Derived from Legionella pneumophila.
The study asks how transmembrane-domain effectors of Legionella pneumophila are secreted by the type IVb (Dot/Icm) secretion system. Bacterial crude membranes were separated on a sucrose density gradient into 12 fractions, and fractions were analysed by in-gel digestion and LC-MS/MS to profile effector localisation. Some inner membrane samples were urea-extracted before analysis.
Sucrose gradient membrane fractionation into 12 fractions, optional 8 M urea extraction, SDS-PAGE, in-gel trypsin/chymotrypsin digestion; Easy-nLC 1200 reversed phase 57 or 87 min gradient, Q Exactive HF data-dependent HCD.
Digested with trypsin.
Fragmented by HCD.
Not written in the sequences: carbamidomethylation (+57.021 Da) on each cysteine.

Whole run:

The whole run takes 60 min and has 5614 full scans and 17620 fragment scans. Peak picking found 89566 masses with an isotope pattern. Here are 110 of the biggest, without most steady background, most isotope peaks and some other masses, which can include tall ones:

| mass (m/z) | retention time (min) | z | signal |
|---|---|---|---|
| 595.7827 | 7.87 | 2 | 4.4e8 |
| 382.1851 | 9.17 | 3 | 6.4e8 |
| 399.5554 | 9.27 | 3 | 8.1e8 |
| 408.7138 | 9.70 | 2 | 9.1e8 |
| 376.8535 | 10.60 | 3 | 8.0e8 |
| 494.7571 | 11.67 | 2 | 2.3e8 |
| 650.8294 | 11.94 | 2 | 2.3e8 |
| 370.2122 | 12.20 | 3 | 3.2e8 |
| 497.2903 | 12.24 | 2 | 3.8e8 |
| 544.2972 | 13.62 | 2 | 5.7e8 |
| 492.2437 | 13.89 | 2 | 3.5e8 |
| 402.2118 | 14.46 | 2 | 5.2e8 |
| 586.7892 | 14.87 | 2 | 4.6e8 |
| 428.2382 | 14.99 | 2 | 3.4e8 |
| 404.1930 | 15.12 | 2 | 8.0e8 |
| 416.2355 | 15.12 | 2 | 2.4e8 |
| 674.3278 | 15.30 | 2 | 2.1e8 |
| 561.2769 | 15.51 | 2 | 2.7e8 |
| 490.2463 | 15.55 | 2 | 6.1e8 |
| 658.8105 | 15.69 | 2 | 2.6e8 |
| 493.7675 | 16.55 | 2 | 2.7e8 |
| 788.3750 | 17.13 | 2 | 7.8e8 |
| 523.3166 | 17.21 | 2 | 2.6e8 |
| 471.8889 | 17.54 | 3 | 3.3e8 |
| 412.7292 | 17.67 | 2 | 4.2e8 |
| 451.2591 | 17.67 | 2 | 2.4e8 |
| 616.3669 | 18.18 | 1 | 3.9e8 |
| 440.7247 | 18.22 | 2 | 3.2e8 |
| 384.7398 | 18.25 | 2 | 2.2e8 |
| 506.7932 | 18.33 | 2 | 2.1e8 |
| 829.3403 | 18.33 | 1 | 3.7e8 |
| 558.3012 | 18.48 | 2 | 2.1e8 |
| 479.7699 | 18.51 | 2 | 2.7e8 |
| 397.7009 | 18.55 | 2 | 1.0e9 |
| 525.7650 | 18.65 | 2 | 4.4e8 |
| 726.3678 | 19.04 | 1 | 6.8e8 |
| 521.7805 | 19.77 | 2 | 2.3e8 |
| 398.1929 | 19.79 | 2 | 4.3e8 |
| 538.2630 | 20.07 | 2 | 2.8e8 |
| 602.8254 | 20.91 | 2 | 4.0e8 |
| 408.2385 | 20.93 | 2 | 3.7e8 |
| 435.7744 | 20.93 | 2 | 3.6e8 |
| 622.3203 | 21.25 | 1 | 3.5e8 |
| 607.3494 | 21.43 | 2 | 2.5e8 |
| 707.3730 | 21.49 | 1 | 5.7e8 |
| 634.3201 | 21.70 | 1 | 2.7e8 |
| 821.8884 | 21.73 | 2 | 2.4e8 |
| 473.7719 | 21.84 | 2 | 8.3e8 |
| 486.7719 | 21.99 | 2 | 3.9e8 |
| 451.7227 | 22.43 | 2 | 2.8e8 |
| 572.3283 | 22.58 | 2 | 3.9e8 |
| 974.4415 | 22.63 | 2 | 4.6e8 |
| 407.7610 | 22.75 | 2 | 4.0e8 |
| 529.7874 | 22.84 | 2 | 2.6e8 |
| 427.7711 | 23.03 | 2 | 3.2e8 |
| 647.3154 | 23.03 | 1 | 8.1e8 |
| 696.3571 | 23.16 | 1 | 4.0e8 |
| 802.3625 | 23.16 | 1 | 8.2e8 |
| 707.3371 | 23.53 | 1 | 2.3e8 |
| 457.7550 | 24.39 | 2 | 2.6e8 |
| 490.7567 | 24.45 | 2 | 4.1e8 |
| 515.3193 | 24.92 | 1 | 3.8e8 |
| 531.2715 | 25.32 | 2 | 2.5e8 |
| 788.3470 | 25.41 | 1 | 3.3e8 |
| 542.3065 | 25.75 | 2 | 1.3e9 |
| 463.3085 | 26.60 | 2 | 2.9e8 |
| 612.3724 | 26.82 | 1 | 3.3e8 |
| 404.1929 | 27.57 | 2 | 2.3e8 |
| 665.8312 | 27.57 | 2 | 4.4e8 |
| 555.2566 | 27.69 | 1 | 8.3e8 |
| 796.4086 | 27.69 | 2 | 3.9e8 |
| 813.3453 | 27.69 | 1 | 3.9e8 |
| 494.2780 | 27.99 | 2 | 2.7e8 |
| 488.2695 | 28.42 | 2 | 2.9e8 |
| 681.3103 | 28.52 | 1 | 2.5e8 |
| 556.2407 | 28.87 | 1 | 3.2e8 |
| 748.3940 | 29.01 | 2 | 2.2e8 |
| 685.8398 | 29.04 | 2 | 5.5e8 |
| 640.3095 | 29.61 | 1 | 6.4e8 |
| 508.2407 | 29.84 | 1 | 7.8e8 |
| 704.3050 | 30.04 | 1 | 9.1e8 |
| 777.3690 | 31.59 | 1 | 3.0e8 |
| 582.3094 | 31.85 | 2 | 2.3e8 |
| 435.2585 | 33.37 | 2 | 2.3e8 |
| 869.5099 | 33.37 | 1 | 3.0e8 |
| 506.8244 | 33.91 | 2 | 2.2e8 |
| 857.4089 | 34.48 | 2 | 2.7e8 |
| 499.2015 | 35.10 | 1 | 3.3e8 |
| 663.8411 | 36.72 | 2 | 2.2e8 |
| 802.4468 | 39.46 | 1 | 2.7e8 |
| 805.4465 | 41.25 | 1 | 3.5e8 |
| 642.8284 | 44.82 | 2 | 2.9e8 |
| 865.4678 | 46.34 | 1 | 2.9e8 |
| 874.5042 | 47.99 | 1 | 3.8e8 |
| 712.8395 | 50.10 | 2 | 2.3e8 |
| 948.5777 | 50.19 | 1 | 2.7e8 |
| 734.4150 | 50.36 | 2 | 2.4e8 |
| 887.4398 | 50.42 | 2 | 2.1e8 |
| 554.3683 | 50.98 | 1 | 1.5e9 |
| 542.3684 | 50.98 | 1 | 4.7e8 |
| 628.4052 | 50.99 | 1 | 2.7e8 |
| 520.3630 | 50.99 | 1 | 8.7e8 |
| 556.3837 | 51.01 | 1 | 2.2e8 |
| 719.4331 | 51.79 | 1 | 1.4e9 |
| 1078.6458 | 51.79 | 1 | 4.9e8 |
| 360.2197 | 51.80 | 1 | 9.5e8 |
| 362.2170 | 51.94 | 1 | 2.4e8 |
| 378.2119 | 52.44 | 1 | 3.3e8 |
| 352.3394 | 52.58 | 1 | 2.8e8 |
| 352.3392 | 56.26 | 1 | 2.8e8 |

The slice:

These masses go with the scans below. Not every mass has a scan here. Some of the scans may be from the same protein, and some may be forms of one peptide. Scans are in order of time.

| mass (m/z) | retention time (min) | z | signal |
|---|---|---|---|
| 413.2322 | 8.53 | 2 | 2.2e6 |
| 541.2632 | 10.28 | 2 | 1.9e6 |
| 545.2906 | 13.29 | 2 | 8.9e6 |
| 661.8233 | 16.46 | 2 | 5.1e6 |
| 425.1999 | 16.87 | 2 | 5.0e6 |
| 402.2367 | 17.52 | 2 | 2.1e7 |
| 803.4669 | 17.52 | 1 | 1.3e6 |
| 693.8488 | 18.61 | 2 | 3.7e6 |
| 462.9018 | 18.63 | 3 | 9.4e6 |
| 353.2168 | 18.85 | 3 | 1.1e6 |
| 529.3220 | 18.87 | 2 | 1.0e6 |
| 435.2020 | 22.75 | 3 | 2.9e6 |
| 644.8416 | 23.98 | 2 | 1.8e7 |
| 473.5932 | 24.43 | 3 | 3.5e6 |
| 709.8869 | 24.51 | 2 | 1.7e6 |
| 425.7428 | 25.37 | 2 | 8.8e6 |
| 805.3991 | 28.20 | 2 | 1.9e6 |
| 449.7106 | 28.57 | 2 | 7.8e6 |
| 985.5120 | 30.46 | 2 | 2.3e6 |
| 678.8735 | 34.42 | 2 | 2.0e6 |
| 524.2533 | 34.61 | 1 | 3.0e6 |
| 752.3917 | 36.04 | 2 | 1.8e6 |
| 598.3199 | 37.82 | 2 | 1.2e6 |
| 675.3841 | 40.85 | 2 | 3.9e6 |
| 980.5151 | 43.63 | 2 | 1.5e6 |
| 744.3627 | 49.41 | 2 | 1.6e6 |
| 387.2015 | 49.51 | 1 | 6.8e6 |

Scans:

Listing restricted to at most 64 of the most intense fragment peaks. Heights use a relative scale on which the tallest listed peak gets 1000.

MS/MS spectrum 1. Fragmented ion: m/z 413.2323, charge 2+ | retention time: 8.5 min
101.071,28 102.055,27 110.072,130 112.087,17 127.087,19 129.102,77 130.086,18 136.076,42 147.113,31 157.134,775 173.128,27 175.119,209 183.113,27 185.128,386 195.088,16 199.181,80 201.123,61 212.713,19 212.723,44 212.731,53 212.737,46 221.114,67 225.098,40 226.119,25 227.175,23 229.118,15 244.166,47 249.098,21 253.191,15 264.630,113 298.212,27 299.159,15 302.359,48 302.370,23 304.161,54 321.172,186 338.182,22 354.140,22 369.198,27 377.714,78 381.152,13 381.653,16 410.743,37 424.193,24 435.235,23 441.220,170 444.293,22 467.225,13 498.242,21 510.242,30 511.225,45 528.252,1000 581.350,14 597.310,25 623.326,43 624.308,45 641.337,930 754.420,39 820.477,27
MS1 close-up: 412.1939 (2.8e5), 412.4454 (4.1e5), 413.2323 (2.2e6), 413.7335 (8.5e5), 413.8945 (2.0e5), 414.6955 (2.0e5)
Matched peaks: y1 = 175.119; y2 = 304.161; y3 = 441.220; y4 = 528.252; y4^2+ = 264.630; y5 = 641.337; y5^2+ = 321.172; y6 = 754.420; y6^2+ = 377.714; b2 = 185.128; b3 = 298.212; y3-NH3 = 424.193; y4-H2O = 510.242; y4-NH3 = 511.225; y5-H2O = 623.326; y5-NH3 = 624.308; y6-NH3^2+ = 369.198; a2 = 157.134; int(IS-CO) = 173.128; int(IS-H2O) = 183.113; int(LI-CO) = 199.181; int(IS) = 201.123; int(SH) = 225.098; int(LI) = 227.175; int(ISH) = 338.182; int(SHE) = 354.140; int(ISHE) = 467.225; imm E = 102.055; imm H = 110.072; imm R-NH3 = 112.087
Call: ALISHER
Est. probability: 0.99
Protein: Two component histidine kinase, GGDEF domain protein/EAL domain protein (csrD, A0A378K697)

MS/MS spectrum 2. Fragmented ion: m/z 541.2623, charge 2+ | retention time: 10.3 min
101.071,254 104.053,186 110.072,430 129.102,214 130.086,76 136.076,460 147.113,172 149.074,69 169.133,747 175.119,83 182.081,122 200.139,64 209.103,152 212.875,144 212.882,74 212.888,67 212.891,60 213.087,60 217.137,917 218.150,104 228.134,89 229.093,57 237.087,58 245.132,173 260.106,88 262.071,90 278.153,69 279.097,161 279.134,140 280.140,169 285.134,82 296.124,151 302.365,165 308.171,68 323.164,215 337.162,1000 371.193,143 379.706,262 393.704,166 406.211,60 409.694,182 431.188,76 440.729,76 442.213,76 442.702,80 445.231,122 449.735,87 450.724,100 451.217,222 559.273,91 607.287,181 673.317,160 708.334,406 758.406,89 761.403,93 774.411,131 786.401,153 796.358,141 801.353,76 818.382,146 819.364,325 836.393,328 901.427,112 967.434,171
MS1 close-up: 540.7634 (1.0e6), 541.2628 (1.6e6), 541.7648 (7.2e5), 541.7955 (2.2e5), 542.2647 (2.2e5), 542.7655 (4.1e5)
Matched peaks: no assignments
Call: unknown

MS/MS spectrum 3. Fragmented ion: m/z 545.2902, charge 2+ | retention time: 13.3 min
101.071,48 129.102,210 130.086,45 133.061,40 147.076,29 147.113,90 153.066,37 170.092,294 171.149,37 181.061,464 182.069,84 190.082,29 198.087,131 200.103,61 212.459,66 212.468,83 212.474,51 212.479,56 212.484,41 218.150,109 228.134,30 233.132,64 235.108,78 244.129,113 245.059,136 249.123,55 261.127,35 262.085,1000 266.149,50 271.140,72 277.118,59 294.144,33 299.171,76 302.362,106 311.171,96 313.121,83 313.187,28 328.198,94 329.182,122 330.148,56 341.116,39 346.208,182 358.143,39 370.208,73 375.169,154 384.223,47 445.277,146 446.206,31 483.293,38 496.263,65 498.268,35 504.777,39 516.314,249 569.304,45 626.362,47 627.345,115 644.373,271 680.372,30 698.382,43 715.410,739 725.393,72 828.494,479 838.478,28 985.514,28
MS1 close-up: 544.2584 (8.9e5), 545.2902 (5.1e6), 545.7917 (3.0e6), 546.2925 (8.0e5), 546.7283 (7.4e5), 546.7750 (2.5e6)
Matched peaks: y1 = 147.113; y2 = 218.150; y3 = 346.208; y4 = 445.277; y5 = 516.314; y6 = 644.373; y7 = 715.410; y8 = 828.494; b2 = 262.085; b3 = 375.169; b4 = 446.206; y1-H2O = 129.102; y1-NH3 = 130.086; y3-H2O = 328.198; y3-NH3 = 329.182; y6-NH3 = 627.345; y7-NH3 = 698.382; b2-CH4SO = 198.087; b2-NH3 = 245.059; b3-CH4SO = 311.171; b3-NH3 = 358.143; b7-CH4SO = 680.372; int(AQ) = 200.103; int(VQ) = 228.134; int(M[Oxidation]I-CO) = 233.132; int(M[Oxidation]I) = 261.127; int(AQA) = 271.140; int(QAV) = 299.171; int(IAQ) = 313.187; int(AQAV) = 370.208; int(IAQA) = 384.223; imm Q = 101.071
Call: NM[Oxidation]IAQAVQAK
Est. probability: 0.99
Protein: DUF2157 domain-containing protein (JBJ86_02570, A0AAN5PHD4)

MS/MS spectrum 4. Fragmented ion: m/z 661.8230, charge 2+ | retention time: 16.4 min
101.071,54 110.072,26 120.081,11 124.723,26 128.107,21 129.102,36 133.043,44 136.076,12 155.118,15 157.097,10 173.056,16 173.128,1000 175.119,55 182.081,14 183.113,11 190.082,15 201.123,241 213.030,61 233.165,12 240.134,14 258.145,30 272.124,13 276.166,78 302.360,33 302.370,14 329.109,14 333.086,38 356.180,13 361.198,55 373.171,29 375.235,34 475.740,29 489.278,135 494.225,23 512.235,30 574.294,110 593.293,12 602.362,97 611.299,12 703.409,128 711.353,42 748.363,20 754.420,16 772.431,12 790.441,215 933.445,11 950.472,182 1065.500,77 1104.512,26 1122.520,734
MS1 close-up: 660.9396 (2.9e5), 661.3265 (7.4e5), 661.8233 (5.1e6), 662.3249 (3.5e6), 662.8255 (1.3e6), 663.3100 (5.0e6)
Matched peaks: y1 = 175.119; y2 = 276.166; y3 = 375.235; y4 = 489.278; y5 = 602.362; y6 = 703.409; y7 = 790.441; y8 = 950.472; y8^2+ = 475.740; y9 = 1065.500; y10 = 1122.520; y11^2+ = 611.299; b2 = 201.123; b3 = 258.145; b4 = 373.171; y7-H2O = 772.431; y8-NH3 = 933.445; y10-H2O = 1104.512; b2-H2O = 183.113; b3-H2O = 240.134; a2 = 173.128; int(VG-CO) = 129.102; int(VG) = 157.097; int(GD) = 173.056; int(VGD) = 272.124; int(GDC) = 333.086; imm C(cam) = 133.043
Call: TVGDCSTINVTR
Est. probability: 0.99
Protein: Phosphocholine hydrolase Lem3 (lem3, Q5ZXN5)

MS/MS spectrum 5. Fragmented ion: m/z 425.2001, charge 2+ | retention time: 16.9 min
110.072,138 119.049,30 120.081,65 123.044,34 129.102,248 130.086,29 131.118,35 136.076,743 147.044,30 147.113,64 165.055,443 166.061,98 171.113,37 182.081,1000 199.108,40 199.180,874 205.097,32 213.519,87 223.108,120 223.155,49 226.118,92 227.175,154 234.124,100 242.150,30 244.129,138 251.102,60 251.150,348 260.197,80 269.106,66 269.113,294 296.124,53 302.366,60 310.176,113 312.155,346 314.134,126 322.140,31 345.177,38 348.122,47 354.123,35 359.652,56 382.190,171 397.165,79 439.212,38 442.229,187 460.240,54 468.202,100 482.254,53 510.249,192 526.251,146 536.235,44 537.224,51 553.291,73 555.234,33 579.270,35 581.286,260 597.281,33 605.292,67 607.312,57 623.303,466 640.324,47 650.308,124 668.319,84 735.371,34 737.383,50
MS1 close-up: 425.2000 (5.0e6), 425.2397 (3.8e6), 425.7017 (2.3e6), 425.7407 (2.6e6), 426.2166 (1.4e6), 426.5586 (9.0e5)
Matched peaks: y1 = 182.081; y2 = 269.113; b2 = 251.150; b3 = 382.190; b4 = 439.212; b5 = 510.249; b6 = 581.286; b7 = 668.319; y2-H2O = 251.102; y3-H2O = 322.140; y7-H2O^2+ = 359.652; b7-H2O = 650.308; a2 = 223.155; a5 = 482.254; a6 = 553.291; a7 = 640.324; int(HM) = 269.106; int(HMGA) = 397.165; imm H = 110.072; imm Y = 136.076
Call: IHMGAASY
Est. probability: 0.99
Protein: Two component histidine kinase, GGDEF domain protein/EAL domain protein (csrD, A0A378K697)

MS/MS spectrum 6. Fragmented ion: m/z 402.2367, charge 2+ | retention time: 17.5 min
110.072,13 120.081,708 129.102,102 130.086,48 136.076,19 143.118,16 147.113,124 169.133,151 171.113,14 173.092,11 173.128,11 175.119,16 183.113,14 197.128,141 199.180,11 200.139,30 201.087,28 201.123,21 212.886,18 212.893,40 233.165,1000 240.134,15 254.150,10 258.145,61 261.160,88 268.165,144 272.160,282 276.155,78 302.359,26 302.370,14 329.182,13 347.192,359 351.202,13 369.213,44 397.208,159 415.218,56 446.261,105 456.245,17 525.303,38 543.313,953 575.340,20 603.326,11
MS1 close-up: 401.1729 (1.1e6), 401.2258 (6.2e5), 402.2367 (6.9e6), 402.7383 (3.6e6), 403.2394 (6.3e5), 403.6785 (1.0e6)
Matched peaks: y1 = 147.113; y2 = 276.155; y3 = 347.192; y4 = 446.261; y5 = 543.313; y5^2+ = 272.160; b2 = 261.160; y1-H2O = 129.102; y1-NH3 = 130.086; y2-H2O = 258.145; y3-H2O = 329.182; y5-H2O = 525.303; a2 = 233.165; int(VA-CO) = 143.118; int(PV-CO) = 169.133; int(VA) = 171.113; int(AE-CO) = 173.092; int(PV) = 197.128; int(AE) = 201.087; int(PVA) = 268.165; int(PVAE) = 397.208; imm F = 120.081
Call: FIPVAEK
Est. probability: 0.99
Protein: Two component histidine kinase, GGDEF domain protein/EAL domain protein (csrD, A0A378K697)

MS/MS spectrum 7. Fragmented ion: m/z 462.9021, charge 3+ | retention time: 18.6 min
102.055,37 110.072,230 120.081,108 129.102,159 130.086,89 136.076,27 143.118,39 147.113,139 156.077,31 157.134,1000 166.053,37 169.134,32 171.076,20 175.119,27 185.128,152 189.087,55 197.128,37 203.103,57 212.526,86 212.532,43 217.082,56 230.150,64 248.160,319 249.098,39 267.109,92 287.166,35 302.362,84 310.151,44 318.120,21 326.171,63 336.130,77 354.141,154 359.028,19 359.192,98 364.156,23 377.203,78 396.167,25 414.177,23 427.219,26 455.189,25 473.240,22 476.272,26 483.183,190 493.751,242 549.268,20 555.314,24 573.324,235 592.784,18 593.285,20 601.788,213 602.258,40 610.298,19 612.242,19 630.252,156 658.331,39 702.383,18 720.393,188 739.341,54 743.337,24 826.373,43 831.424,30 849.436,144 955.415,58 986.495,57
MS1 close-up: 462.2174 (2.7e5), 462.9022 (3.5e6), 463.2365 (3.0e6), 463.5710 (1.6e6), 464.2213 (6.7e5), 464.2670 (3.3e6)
Matched peaks: y1 = 147.113; y2 = 248.160; y3 = 377.203; y4 = 476.272; y5 = 573.324; y5^2+ = 287.166; y6 = 720.393; y7 = 849.436; y8 = 986.495; y8^2+ = 493.751; y10^2+ = 601.788; y11^2+ = 658.331; b2 = 185.128; y1-H2O = 129.102; y1-NH3 = 130.086; y2-H2O = 230.150; y3-H2O = 359.192; y5-H2O = 555.314; y6-H2O = 702.383; y7-H2O = 831.424; y9-H2O^2+ = 549.268; y10-H2O^2+ = 592.784; a2 = 157.134; int(PV-CO) = 169.134; int(SE-CO) = 189.087; int(PV) = 197.128; int(SE) = 217.082; int(EH-H2O) = 249.098; int(EH) = 267.109; int(PVE) = 326.171; int(SEH-H2O) = 336.130; int(SEH) = 354.141; int(HEF-H2O) = 396.167; int(HEF) = 414.177; int(PVET) = 427.219; int(EFPV) = 473.240; int(SEHE) = 483.183; imm E = 102.055; imm H = 110.072; imm F = 120.081; y10-H2O^2+ iso1 = 593.285
Call: AISEHEFPVETK
Est. probability: 0.99
Protein: Two component histidine kinase, GGDEF domain protein/EAL domain protein (csrD, A0A378K697)

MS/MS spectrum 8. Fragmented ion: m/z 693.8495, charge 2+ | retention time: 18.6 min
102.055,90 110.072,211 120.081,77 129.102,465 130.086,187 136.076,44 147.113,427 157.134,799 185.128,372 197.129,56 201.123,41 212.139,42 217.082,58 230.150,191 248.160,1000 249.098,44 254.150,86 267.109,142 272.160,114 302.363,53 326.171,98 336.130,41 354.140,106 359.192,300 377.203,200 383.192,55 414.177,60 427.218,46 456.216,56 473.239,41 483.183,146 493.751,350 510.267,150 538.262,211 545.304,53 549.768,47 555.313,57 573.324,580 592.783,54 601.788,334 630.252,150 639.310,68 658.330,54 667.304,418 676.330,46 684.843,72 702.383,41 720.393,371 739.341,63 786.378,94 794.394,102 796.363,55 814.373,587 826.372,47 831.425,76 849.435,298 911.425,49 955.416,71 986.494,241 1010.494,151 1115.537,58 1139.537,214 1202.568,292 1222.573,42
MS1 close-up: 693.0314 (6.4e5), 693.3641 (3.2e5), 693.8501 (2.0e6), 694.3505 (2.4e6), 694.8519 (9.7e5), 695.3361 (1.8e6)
The same neutral mass as scan 7, at another charge and at about the same time. The peaks in common include scan 7's y3, y5, y6, y7, y8, y8^2+, y10^2+ and y11^2+.
Matched peaks: y1 = 147.113; y2 = 248.160; y3 = 377.203; y5 = 573.324; y6 = 720.393; y7 = 849.435; y8 = 986.494; y8^2+ = 493.751; y9 = 1115.537; y10 = 1202.568; y10^2+ = 601.788; y11^2+ = 658.330; b2 = 185.128; b3 = 272.160; b5 = 538.262; b6 = 667.304; b7 = 814.373; b8 = 911.425; b8^2+ = 456.216; b9 = 1010.494; b10 = 1139.537; y1-H2O = 129.102; y1-NH3 = 130.086; y2-H2O = 230.150; y3-H2O = 359.192; y5-H2O = 555.313; y6-H2O = 702.383; y7-H2O = 831.425; y10-H2O^2+ = 592.783; b3-H2O = 254.150; b4-H2O = 383.192; b7-H2O = 796.363; b11-H2O = 1222.573; a2 = 157.134; a5 = 510.267; a6 = 639.310; a7 = 786.378; parent-H2O^2+ = 684.843; int(PV) = 197.129; int(IS) = 201.123; int(SE) = 217.082; int(EH-H2O) = 249.098; int(EH) = 267.109; int(PVE) = 326.171; int(SEH-H2O) = 336.130; int(SEH) = 354.140; int(HEF) = 414.177; int(PVET) = 427.218; int(EFPV) = 473.239; int(SEHE) = 483.183; imm E = 102.055; imm H = 110.072; imm F = 120.081
Call: AISEHEFPVETK
Est. probability: 0.99
Protein: Two component histidine kinase, GGDEF domain protein/EAL domain protein (csrD, A0A378K697)

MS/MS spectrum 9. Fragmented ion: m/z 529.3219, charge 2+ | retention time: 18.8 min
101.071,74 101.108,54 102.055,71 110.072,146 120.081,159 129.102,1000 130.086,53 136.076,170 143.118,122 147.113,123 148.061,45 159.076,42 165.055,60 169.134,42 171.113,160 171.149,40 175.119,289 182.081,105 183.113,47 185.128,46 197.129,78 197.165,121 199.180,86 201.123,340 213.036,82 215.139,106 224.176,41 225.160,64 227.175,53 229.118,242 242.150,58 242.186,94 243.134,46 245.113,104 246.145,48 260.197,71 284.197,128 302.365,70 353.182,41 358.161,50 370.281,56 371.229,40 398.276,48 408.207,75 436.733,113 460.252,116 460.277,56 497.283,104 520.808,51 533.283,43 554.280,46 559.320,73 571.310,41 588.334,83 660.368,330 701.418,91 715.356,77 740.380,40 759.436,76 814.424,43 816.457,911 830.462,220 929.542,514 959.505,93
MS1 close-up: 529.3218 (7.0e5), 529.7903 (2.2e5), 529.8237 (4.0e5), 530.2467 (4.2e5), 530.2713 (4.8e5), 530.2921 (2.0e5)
Matched peaks: y1 = 175.119; y4 = 460.252; y5 = 559.320; y6 = 660.368; y7 = 759.436; y8 = 816.457; y9 = 929.542; b2 = 242.186; b4 = 398.276; b2-H2O = 224.176; b2-NH3 = 225.160; a1 = 101.108; a4 = 370.281; parent-NH3^2+ = 520.808; int(LGVT) = 371.229
Call: KLGVTVGIDR
Est. probability: 0.99
Protein: Two component histidine kinase, GGDEF domain protein/EAL domain protein (csrD, A0A378K697)

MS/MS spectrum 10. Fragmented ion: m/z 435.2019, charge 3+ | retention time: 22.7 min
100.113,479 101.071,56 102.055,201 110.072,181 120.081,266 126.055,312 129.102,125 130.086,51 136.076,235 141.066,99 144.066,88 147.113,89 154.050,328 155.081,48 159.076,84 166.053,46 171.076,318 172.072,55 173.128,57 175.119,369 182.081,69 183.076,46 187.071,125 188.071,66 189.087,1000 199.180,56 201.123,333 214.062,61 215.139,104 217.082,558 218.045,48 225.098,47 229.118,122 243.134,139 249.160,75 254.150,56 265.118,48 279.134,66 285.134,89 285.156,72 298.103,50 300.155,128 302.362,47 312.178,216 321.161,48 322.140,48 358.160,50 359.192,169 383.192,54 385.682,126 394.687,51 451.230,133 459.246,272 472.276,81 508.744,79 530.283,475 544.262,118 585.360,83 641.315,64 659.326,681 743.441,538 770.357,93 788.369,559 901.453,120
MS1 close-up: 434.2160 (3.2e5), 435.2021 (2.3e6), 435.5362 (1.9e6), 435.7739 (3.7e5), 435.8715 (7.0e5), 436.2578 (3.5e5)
Matched peaks: y1 = 175.119; y2 = 312.178; y3 = 459.246; y4 = 530.283; y5 = 659.326; y6 = 788.369; y6^2+ = 394.687; y7 = 901.453; y7^2+ = 451.230; y8^2+ = 508.744; y9^2+ = 544.262; b2 = 217.082; y5-H2O = 641.315; y5-H2O^2+ = 321.161; y6-H2O = 770.357; y6-H2O^2+ = 385.682; a2 = 189.087; int(AD-CO) = 159.076; int(AD) = 187.071; int(DL-CO) = 201.123; int(LE-CO) = 215.139; int(DL) = 229.118; int(LE) = 243.134; int(FH) = 285.134; int(ADL) = 300.155; int(DLE) = 358.160; imm E = 102.055; imm H = 110.072; imm F = 120.081
Call: SEADLEEAFHR
Est. probability: 0.99
Protein: Phosphocholine hydrolase Lem3 (lem3, Q5ZXN5)

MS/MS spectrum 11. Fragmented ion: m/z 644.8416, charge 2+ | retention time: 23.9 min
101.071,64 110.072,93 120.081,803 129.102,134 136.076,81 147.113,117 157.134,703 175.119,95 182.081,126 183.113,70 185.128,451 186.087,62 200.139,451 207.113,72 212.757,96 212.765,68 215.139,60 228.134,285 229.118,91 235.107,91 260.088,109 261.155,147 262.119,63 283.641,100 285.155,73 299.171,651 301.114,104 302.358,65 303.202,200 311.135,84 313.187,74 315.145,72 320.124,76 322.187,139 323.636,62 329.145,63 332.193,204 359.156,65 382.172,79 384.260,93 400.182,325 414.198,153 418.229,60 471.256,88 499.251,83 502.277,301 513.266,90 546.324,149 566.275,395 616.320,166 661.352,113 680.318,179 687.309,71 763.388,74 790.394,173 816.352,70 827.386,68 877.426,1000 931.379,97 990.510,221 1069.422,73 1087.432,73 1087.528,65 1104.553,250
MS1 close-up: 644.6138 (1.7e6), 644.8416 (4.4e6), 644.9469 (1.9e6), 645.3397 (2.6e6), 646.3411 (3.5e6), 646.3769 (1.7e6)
Matched peaks: y1 = 147.113; y2 = 261.155; y3 = 332.193; y5 = 546.324; y6 = 661.352; y7 = 790.394; y8 = 877.426; y9 = 990.510; y10 = 1104.553; b2 = 185.128; b3 = 299.171; y1-H2O = 129.102; y10-NH3 = 1087.528; b8-NH3 = 827.386; a2 = 157.134
Call: ALNISEDTLANK
Est. probability: 0.99
Protein: Two component histidine kinase, GGDEF domain protein/EAL domain protein (csrD, A0A378K697)

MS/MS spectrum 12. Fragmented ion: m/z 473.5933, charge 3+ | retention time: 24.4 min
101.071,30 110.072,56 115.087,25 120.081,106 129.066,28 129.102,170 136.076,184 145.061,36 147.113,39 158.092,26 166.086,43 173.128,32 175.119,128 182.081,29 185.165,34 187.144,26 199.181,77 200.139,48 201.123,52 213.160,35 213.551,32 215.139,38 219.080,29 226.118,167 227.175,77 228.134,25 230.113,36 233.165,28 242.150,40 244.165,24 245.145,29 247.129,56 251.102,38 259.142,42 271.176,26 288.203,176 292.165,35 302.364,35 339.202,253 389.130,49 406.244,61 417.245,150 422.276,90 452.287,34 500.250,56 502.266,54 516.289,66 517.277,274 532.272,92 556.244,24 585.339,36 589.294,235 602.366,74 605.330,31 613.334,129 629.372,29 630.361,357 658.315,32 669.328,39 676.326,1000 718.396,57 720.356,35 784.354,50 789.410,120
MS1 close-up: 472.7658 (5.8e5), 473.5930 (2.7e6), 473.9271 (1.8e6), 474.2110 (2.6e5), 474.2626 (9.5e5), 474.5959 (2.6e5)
Matched peaks: y1 = 175.119; y2 = 288.203; y3 = 417.245; y4 = 532.272; y5 = 589.294; y6 = 676.326; y7 = 789.410; b2 = 292.165; b4 = 517.277; b4^2+ = 259.142; b5 = 630.361; y1-NH3 = 158.092; y2-NH3 = 271.176; y6-H2O = 658.315; b4-NH3 = 500.250; b5-NH3 = 613.334; a5 = 602.366; int(SG) = 145.061; int(IS-CO) = 173.128; int(LI-CO) = 199.181; int(IS) = 201.123; int(PQ) = 226.118; int(LI) = 227.175; int(QL) = 242.150; int(PQL) = 339.202; int(SGDE) = 389.130; int(PQLI) = 452.287; int(YPQL) = 502.266; imm Q = 101.071; imm Y = 136.076
Call: KYPQLISGDEIR
Est. probability: 0.99
Protein: Two component histidine kinase, GGDEF domain protein/EAL domain protein (csrD, A0A378K697)

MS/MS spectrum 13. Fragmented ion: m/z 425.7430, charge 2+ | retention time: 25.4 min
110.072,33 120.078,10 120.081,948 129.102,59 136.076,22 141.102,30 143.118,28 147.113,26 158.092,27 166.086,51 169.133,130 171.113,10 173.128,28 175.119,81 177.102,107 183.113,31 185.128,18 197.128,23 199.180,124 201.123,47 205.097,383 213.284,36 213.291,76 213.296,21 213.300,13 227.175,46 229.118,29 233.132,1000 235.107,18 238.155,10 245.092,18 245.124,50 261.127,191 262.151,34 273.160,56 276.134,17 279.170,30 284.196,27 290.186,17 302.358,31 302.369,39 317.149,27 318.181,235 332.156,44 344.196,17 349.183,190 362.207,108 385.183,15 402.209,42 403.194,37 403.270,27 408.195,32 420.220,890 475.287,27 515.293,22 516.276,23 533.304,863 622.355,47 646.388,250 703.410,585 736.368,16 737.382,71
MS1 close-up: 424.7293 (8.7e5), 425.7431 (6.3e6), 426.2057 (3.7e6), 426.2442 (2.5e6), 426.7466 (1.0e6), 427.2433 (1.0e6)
Matched peaks: y1 = 175.119; y2 = 262.151; y3 = 349.183; y4 = 420.220; y5 = 533.304; y6 = 646.388; y7 = 703.410; b2 = 205.097; b3 = 318.181; y1-NH3 = 158.092; y2-NH3 = 245.124; y3-NH3 = 332.156; y4-H2O = 402.209; y4-NH3 = 403.194; y5-H2O = 515.293; y5-NH3 = 516.276; a2 = 177.102; a3 = 290.186; int(GL-CO) = 143.118; int(GL) = 171.113; int(LA) = 185.128; int(LL-CO) = 199.180; int(LL) = 227.175; int(GLL) = 284.196; imm F = 120.081
Call: FGLLASSR
Est. probability: 0.99
Protein: DoxX family protein (C3928_10760, A0A133WX65)

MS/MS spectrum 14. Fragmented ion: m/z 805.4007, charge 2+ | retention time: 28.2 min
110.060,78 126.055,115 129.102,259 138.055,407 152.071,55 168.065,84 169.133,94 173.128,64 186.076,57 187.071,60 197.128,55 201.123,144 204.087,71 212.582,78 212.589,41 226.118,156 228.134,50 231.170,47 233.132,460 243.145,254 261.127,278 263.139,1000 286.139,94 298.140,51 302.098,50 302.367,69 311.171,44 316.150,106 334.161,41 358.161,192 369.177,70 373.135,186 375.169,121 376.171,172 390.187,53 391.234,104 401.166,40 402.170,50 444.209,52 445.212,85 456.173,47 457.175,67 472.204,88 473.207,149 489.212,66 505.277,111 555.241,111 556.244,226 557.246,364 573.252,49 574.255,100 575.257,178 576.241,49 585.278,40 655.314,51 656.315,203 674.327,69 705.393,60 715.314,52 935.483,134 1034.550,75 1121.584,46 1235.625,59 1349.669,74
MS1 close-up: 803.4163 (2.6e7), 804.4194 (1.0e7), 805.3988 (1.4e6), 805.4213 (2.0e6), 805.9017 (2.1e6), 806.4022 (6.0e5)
Matched peaks: y2 = 263.139; y3 = 391.234; y4 = 505.277; y6 = 705.393; y8 = 935.483; y9 = 1034.550; y10 = 1121.584; y11 = 1235.625; y12 = 1349.669; b2 = 261.127; b3 = 375.169; b4 = 489.212; b5 = 576.241; b12^2+ = 674.327; b2-CH4SO = 197.128; b3-CH4SO = 311.171; a2 = 233.132; int(SVE-H2O) = 298.140; int(SVE) = 316.150
Call: M[Oxidation]LNNSVETSINKPF
Est. probability: 0.99
Protein: DoxX family protein (C3928_10760, A0A133WX65)

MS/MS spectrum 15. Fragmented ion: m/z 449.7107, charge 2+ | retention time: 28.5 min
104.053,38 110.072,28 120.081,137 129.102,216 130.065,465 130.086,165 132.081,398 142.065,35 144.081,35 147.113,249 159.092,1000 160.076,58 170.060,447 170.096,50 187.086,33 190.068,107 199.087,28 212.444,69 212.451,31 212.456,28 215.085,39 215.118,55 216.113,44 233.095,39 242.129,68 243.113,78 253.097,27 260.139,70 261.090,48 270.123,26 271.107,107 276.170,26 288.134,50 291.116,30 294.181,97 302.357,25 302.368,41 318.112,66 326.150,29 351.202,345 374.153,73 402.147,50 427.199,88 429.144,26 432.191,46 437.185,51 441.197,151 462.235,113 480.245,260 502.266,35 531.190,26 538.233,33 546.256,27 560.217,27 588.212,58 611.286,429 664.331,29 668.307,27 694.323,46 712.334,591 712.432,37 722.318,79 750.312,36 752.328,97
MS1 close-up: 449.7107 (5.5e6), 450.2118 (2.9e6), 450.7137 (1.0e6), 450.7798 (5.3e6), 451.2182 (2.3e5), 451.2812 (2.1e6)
Matched peaks: y1 = 147.113; y2 = 294.181; y3 = 351.202; y4 = 480.245; y5 = 611.286; y6 = 712.334; b2 = 288.134; y1-H2O = 129.102; y1-NH3 = 130.086; y2-H2O = 276.170; y4-H2O = 462.235; y6-H2O = 694.323; b2-H2O = 270.123; a2 = 260.139; parent-NH3^2+ = 441.197; int(TM-H2O) = 215.085; int(TM) = 233.095; int(ME) = 261.090; int(MEG) = 318.112; imm M = 104.053; imm F = 120.081; imm W = 159.092
Call: WTMEGFK
Est. probability: 0.99
Protein: DUF1440 domain-containing protein (JBK99_14215, A0AAN5Q5X8)

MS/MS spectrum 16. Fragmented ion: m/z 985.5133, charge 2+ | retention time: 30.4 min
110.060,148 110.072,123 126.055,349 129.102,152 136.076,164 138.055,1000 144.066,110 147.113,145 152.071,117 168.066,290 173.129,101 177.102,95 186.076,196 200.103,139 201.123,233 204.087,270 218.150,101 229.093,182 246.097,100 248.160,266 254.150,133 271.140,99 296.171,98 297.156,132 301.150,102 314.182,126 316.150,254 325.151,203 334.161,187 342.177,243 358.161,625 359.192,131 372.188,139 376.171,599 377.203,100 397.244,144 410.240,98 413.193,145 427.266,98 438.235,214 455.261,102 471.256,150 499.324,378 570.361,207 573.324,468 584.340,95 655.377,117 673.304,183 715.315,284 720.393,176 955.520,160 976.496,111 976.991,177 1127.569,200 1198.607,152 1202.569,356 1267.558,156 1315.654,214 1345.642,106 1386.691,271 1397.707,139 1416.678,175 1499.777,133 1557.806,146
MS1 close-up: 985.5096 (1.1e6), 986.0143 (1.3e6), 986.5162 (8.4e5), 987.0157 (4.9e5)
Compared with scan 7, this peptide measures about 583.33 Da heavier. Shared peaks include scan 7's y1, y2, y3, y5 and y6.
Matched peaks: y1 = 147.113; y2 = 248.160; y3 = 377.203; y5 = 573.324; y6 = 720.393; y10 = 1202.569; y11 = 1315.654; y12 = 1386.691; y13 = 1499.777; b2 = 201.123; b5 = 471.256; b6 = 584.340; b7 = 655.377; b13 = 1397.707; y1-H2O = 129.102; y3-H2O = 359.192; b3-H2O = 254.150; a2 = 173.129; int(AQA) = 271.140; int(TAQ) = 301.150; int(TAQA) = 372.188; imm H = 110.072
Call: VTAQALAISEHEFPVETK
Est. probability: 0.99
Protein: Two component histidine kinase, GGDEF domain protein/EAL domain protein (csrD, A0A378K697)

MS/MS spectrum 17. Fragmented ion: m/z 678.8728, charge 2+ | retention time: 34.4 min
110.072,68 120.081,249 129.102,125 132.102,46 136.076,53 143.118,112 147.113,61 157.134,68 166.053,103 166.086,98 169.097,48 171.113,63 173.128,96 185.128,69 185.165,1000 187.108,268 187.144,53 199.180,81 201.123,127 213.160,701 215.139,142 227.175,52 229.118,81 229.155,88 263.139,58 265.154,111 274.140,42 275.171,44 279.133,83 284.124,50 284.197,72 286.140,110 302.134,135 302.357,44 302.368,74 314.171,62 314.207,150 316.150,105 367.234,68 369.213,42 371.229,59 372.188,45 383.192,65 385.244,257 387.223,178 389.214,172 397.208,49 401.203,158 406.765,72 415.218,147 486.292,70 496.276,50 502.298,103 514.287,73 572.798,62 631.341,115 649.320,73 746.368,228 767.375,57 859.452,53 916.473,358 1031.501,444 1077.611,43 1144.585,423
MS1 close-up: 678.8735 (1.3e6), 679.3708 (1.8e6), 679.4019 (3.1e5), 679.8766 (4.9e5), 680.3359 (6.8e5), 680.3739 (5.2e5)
Matched peaks: y1 = 147.113; y2 = 275.171; y3 = 389.214; y4 = 502.298; y5 = 631.341; y6 = 746.368; y7 = 859.452; y8 = 916.473; y9 = 1031.501; y10 = 1144.585; y10^2+ = 572.798; b2 = 213.160; y1-H2O = 129.102; y3-NH3 = 372.188; a2 = 185.165; int(GL-CO) = 143.118; int(GL) = 171.113; int(ID-CO) = 201.123; int(ID) = 229.118; int(IDG) = 286.140
Call: LVIDGLDELNQK
Est. probability: 0.99
Protein: Two component histidine kinase, GGDEF domain protein/EAL domain protein (csrD, A0A378K697)

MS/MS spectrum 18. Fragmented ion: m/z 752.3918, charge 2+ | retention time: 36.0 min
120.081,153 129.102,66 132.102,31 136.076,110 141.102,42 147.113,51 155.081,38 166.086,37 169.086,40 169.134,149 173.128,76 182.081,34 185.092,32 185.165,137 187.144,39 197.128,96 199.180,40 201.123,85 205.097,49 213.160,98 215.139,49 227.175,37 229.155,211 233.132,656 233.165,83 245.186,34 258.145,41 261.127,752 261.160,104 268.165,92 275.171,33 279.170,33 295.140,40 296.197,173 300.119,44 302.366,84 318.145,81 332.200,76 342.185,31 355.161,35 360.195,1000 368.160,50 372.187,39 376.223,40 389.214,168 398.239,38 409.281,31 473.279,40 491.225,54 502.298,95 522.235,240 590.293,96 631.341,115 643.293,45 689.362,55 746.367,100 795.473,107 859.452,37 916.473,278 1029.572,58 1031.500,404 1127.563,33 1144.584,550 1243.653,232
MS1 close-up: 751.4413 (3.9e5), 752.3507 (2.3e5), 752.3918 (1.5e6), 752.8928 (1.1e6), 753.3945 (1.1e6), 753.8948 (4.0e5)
Compared with scan 17, this peptide measures about 147.04 Da heavier. Recurring here: scan 17's y3, y4, y5, y6, y7, y8, y9 and y10. Shifted by that mass: that scan's b2 to 360.195 (b3 here).
Matched peaks: y1 = 147.113; y2 = 275.171; y3 = 389.214; y4 = 502.298; y5 = 631.341; y6 = 746.367; y7 = 859.452; y8 = 916.473; y9 = 1031.500; y10 = 1144.584; y11 = 1243.653; b2 = 261.127; b3 = 360.195; b4 = 473.279; y1-H2O = 129.102; y2-NH3 = 258.145; y3-NH3 = 372.187; y10-NH3 = 1127.563; b2-CH4SO = 197.128; b3-CH4SO = 296.197; b3-H2O = 342.185; b4-CH4SO = 409.281; a2 = 233.132; a3 = 332.200; int(LV-CO) = 185.165; int(LV) = 213.160
Call: M[Oxidation]LVIDGLDELNQK
Est. probability: 0.99
Protein: Two component histidine kinase, GGDEF domain protein/EAL domain protein (csrD, A0A378K697)

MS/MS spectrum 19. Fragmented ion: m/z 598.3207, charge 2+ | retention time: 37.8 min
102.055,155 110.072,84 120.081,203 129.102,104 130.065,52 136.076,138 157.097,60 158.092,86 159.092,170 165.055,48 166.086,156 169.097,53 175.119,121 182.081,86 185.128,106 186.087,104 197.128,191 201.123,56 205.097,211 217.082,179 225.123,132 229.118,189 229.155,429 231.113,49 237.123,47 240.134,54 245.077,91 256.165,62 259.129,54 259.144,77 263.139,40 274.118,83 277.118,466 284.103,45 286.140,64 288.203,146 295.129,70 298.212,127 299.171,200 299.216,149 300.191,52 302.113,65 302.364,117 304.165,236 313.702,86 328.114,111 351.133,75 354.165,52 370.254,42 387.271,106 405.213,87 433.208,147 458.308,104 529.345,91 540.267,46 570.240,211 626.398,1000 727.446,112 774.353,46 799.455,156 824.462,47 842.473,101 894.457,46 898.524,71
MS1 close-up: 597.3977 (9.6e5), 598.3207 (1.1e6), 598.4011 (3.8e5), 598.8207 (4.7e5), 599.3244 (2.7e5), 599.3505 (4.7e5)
Matched peaks: y1 = 175.119; y2 = 288.203; y3 = 387.271; y4 = 458.308; y5 = 529.345; y6 = 626.398; y6^2+ = 313.702; y7 = 727.446; y8 = 842.473; b2 = 225.123; b3 = 354.165; b5 = 570.240; y1-NH3 = 158.092; y8-H2O = 824.462; a2 = 197.128; int(PAA) = 240.134; imm E = 102.055
Call: [Gln->pyro-Glu]-QLEDTPAAVLR
Est. probability: 0.99
Protein: Two component histidine kinase, GGDEF domain protein/EAL domain protein (csrD, A0A378K697)

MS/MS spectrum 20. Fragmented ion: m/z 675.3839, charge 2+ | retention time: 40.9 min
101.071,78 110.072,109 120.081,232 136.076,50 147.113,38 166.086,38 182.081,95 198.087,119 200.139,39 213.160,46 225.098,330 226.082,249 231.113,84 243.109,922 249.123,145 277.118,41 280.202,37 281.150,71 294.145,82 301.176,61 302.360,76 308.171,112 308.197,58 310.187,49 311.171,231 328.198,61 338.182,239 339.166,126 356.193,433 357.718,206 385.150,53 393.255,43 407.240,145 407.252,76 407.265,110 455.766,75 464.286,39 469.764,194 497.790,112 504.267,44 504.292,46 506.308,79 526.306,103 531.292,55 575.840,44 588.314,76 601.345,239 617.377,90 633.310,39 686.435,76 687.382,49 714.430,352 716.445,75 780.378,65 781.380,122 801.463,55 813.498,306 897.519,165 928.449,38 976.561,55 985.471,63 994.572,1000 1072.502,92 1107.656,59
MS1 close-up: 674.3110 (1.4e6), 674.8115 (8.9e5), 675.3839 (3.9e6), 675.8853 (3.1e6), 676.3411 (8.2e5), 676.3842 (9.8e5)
Matched peaks: y1 = 182.081; y2 = 281.150; y4 = 531.292; y5 = 588.314; y6 = 687.382; y8 = 897.519; y9 = 994.572; y9^2+ = 497.790; y10 = 1107.656; b2 = 243.109; b3 = 356.193; b2-H2O = 225.098; b2-NH3 = 226.082; b3-H2O = 338.182; b3-NH3 = 339.166; b8-H2O = 801.463; b9-H2O^2+ = 469.764; b10-H2O^2+ = 526.306; b11-H2O^2+ = 575.840; a1 = 101.071; a3 = 328.198; int(LV) = 213.160; int(GHL) = 308.171; int(IPP) = 308.197; int(LVGH) = 407.240; int(PPLV) = 407.265; int(PPLVG) = 464.286; int(PLVGH) = 504.292; int(PPLVGH) = 601.345; int(PLVGHL) = 617.377; imm H = 110.072; imm Y = 136.076
Call: QNIPPLVGHLVY
Est. probability: 0.99
Protein: DUF1440 domain-containing protein (JBK99_14215, A0AAN5Q5X8)

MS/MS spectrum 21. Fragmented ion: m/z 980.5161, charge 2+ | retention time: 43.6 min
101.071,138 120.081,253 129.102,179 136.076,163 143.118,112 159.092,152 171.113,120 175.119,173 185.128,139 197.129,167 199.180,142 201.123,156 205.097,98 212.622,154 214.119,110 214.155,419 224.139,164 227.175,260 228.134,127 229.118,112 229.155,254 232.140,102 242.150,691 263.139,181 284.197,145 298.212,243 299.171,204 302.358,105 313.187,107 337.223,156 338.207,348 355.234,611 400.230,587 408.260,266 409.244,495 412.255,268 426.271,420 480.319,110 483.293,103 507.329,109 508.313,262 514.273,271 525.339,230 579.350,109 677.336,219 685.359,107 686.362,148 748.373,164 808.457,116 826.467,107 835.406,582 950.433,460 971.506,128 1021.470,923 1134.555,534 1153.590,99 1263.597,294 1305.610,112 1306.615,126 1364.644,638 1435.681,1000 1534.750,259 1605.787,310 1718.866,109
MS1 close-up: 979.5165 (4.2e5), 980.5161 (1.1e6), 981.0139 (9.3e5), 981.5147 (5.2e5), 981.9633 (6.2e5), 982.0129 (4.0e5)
Matched peaks: y1 = 175.119; y2 = 232.140; y4 = 400.230; y5 = 514.273; y6 = 677.336; y7 = 748.373; y8 = 835.406; y9 = 950.433; y10 = 1021.470; y11 = 1134.555; y12 = 1263.597; y13 = 1364.644; y14 = 1435.681; y15 = 1534.750; y16 = 1605.787; y17 = 1718.866; b2 = 242.150; b3 = 355.234; b4 = 426.271; b5 = 525.339; b8 = 826.467; b2-H2O = 224.139; b3-H2O = 337.223; b3-NH3 = 338.207; b4-H2O = 408.260; b4-NH3 = 409.244; b5-H2O = 507.329; b5-NH3 = 508.313; b6-NH3 = 579.350; b8-H2O = 808.457; a1 = 101.071; a2 = 214.155; parent-H2O^2+ = 971.506; int(AV-CO) = 143.118; int(AV) = 171.113; int(IA) = 185.128; int(LI-CO) = 199.180; int(LI) = 227.175; int(IAV) = 284.197; int(LIA) = 298.212; imm Y = 136.076
Call: QLIAVATEIADSAYNPAGR
Est. probability: 0.99
Protein: Replicative DNA helicase (dnaB, A0AAN5M3N8)

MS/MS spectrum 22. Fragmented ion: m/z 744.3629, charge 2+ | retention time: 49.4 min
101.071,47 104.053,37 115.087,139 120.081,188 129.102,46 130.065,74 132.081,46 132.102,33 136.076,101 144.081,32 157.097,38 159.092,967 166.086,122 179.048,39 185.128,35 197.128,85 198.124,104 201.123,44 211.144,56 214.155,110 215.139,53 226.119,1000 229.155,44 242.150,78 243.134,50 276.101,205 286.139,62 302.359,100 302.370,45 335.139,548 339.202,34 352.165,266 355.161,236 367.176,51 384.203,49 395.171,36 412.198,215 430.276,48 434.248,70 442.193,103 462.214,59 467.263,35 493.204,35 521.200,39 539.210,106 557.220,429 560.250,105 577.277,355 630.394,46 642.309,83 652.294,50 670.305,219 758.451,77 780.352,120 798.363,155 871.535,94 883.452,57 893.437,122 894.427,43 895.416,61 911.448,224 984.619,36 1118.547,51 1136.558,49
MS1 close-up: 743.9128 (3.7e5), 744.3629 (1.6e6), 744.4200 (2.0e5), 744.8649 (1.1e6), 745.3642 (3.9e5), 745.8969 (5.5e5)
Matched peaks: y1 = 166.086; y2 = 352.165; y4 = 577.277; b2 = 242.150; b3 = 339.202; b4 = 467.263; b7 = 798.363; b8 = 911.448; b10 = 1136.558; y3-H2O = 462.214; y4-NH3 = 560.250; b7-H2O = 780.352; b8-H2O = 893.437; b8-NH3 = 894.427; b10-H2O = 1118.547; a1 = 101.071; a2 = 214.155; a8 = 883.452; int(PQE) = 355.161; int(PQW) = 412.198; int(PQES) = 442.193; int(PQESD) = 557.220; int(PQESDI) = 670.305; imm F = 120.081; imm W = 159.092
Call: QLPQESDIPQWF
Est. probability: 0.99
Protein: Two component histidine kinase, GGDEF domain protein/EAL domain protein (csrD, A0A378K697)

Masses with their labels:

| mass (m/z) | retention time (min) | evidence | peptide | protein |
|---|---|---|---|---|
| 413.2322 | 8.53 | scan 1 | ALISHER | csrD |
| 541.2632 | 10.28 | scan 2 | unassigned | - |
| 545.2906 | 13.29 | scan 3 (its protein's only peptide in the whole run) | NM[Oxidation]IAQAVQAK | DUF2157 domain-containing protein (A0AAN5PHD4) (rests on one peptide) |
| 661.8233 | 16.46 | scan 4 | TVGDCSTINVTR | lem3 |
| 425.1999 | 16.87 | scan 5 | IHMGAASY | csrD |
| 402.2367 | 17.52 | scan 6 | FIPVAEK | csrD |
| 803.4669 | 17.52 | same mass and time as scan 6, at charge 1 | FIPVAEK | csrD |
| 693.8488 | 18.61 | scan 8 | AISEHEFPVETK | csrD |
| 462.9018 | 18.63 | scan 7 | AISEHEFPVETK | csrD |
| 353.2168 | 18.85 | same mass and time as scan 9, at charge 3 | KLGVTVGIDR | csrD |
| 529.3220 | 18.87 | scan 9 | KLGVTVGIDR | csrD |
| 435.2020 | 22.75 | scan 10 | SEADLEEAFHR | lem3 |
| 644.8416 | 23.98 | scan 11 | ALNISEDTLANK | csrD |
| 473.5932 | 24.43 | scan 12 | KYPQLISGDEIR | csrD |
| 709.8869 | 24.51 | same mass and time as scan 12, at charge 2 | KYPQLISGDEIR | csrD |
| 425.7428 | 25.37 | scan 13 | FGLLASSR | DoxX family protein (A0A133WX65) |
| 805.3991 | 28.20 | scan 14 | M[Oxidation]LNNSVETSINKPF | DoxX family protein (A0A133WX65) |
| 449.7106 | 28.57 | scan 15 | WTMEGFK | DUF1440 domain-containing protein (A0AAN5Q5X8) |
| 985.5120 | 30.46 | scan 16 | VTAQALAISEHEFPVETK | csrD |
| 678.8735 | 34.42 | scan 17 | LVIDGLDELNQK | csrD |
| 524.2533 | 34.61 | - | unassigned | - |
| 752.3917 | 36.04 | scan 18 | M[Oxidation]LVIDGLDELNQK | csrD |
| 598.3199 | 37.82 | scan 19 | [Gln->pyro-Glu]-QLEDTPAAVLR | csrD |
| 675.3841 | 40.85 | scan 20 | QNIPPLVGHLVY | DUF1440 domain-containing protein (A0AAN5Q5X8) |
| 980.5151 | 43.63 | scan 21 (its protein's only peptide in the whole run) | QLIAVATEIADSAYNPAGR | dnaB (rests on one peptide) |
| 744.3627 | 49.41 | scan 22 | QLPQESDIPQWF | csrD |
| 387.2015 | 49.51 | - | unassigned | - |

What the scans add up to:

- Scans 1, 5, 6, 7, 8, 9, 11, 12, 16, 17, 18, 19 and 22: 12 peptides of Two component histidine kinase, GGDEF domain protein/EAL domain protein (csrD, A0A378K697). These scans cover residues 96-107, 181-198, 272-284, 322-328, 356-363, 399-410, 453-459, 486-497, 506-516 and 543-552 of its 639 residues.
- Scans 4 and 10: 2 peptides of Phosphocholine hydrolase Lem3 (lem3, Q5ZXN5). These scans cover residues 391-402 and 434-444 of its 570 residues.
- Scans 13 and 14: 2 peptides of DoxX family protein (C3928_10760, A0A133WX65). These scans cover residues 1-14 and 154-161 of its 165 residues.
- Scans 15 and 20: 2 peptides of DUF1440 domain-containing protein (JBK99_14215, A0AAN5Q5X8). These scans cover residues 120-138 of its 154 residues.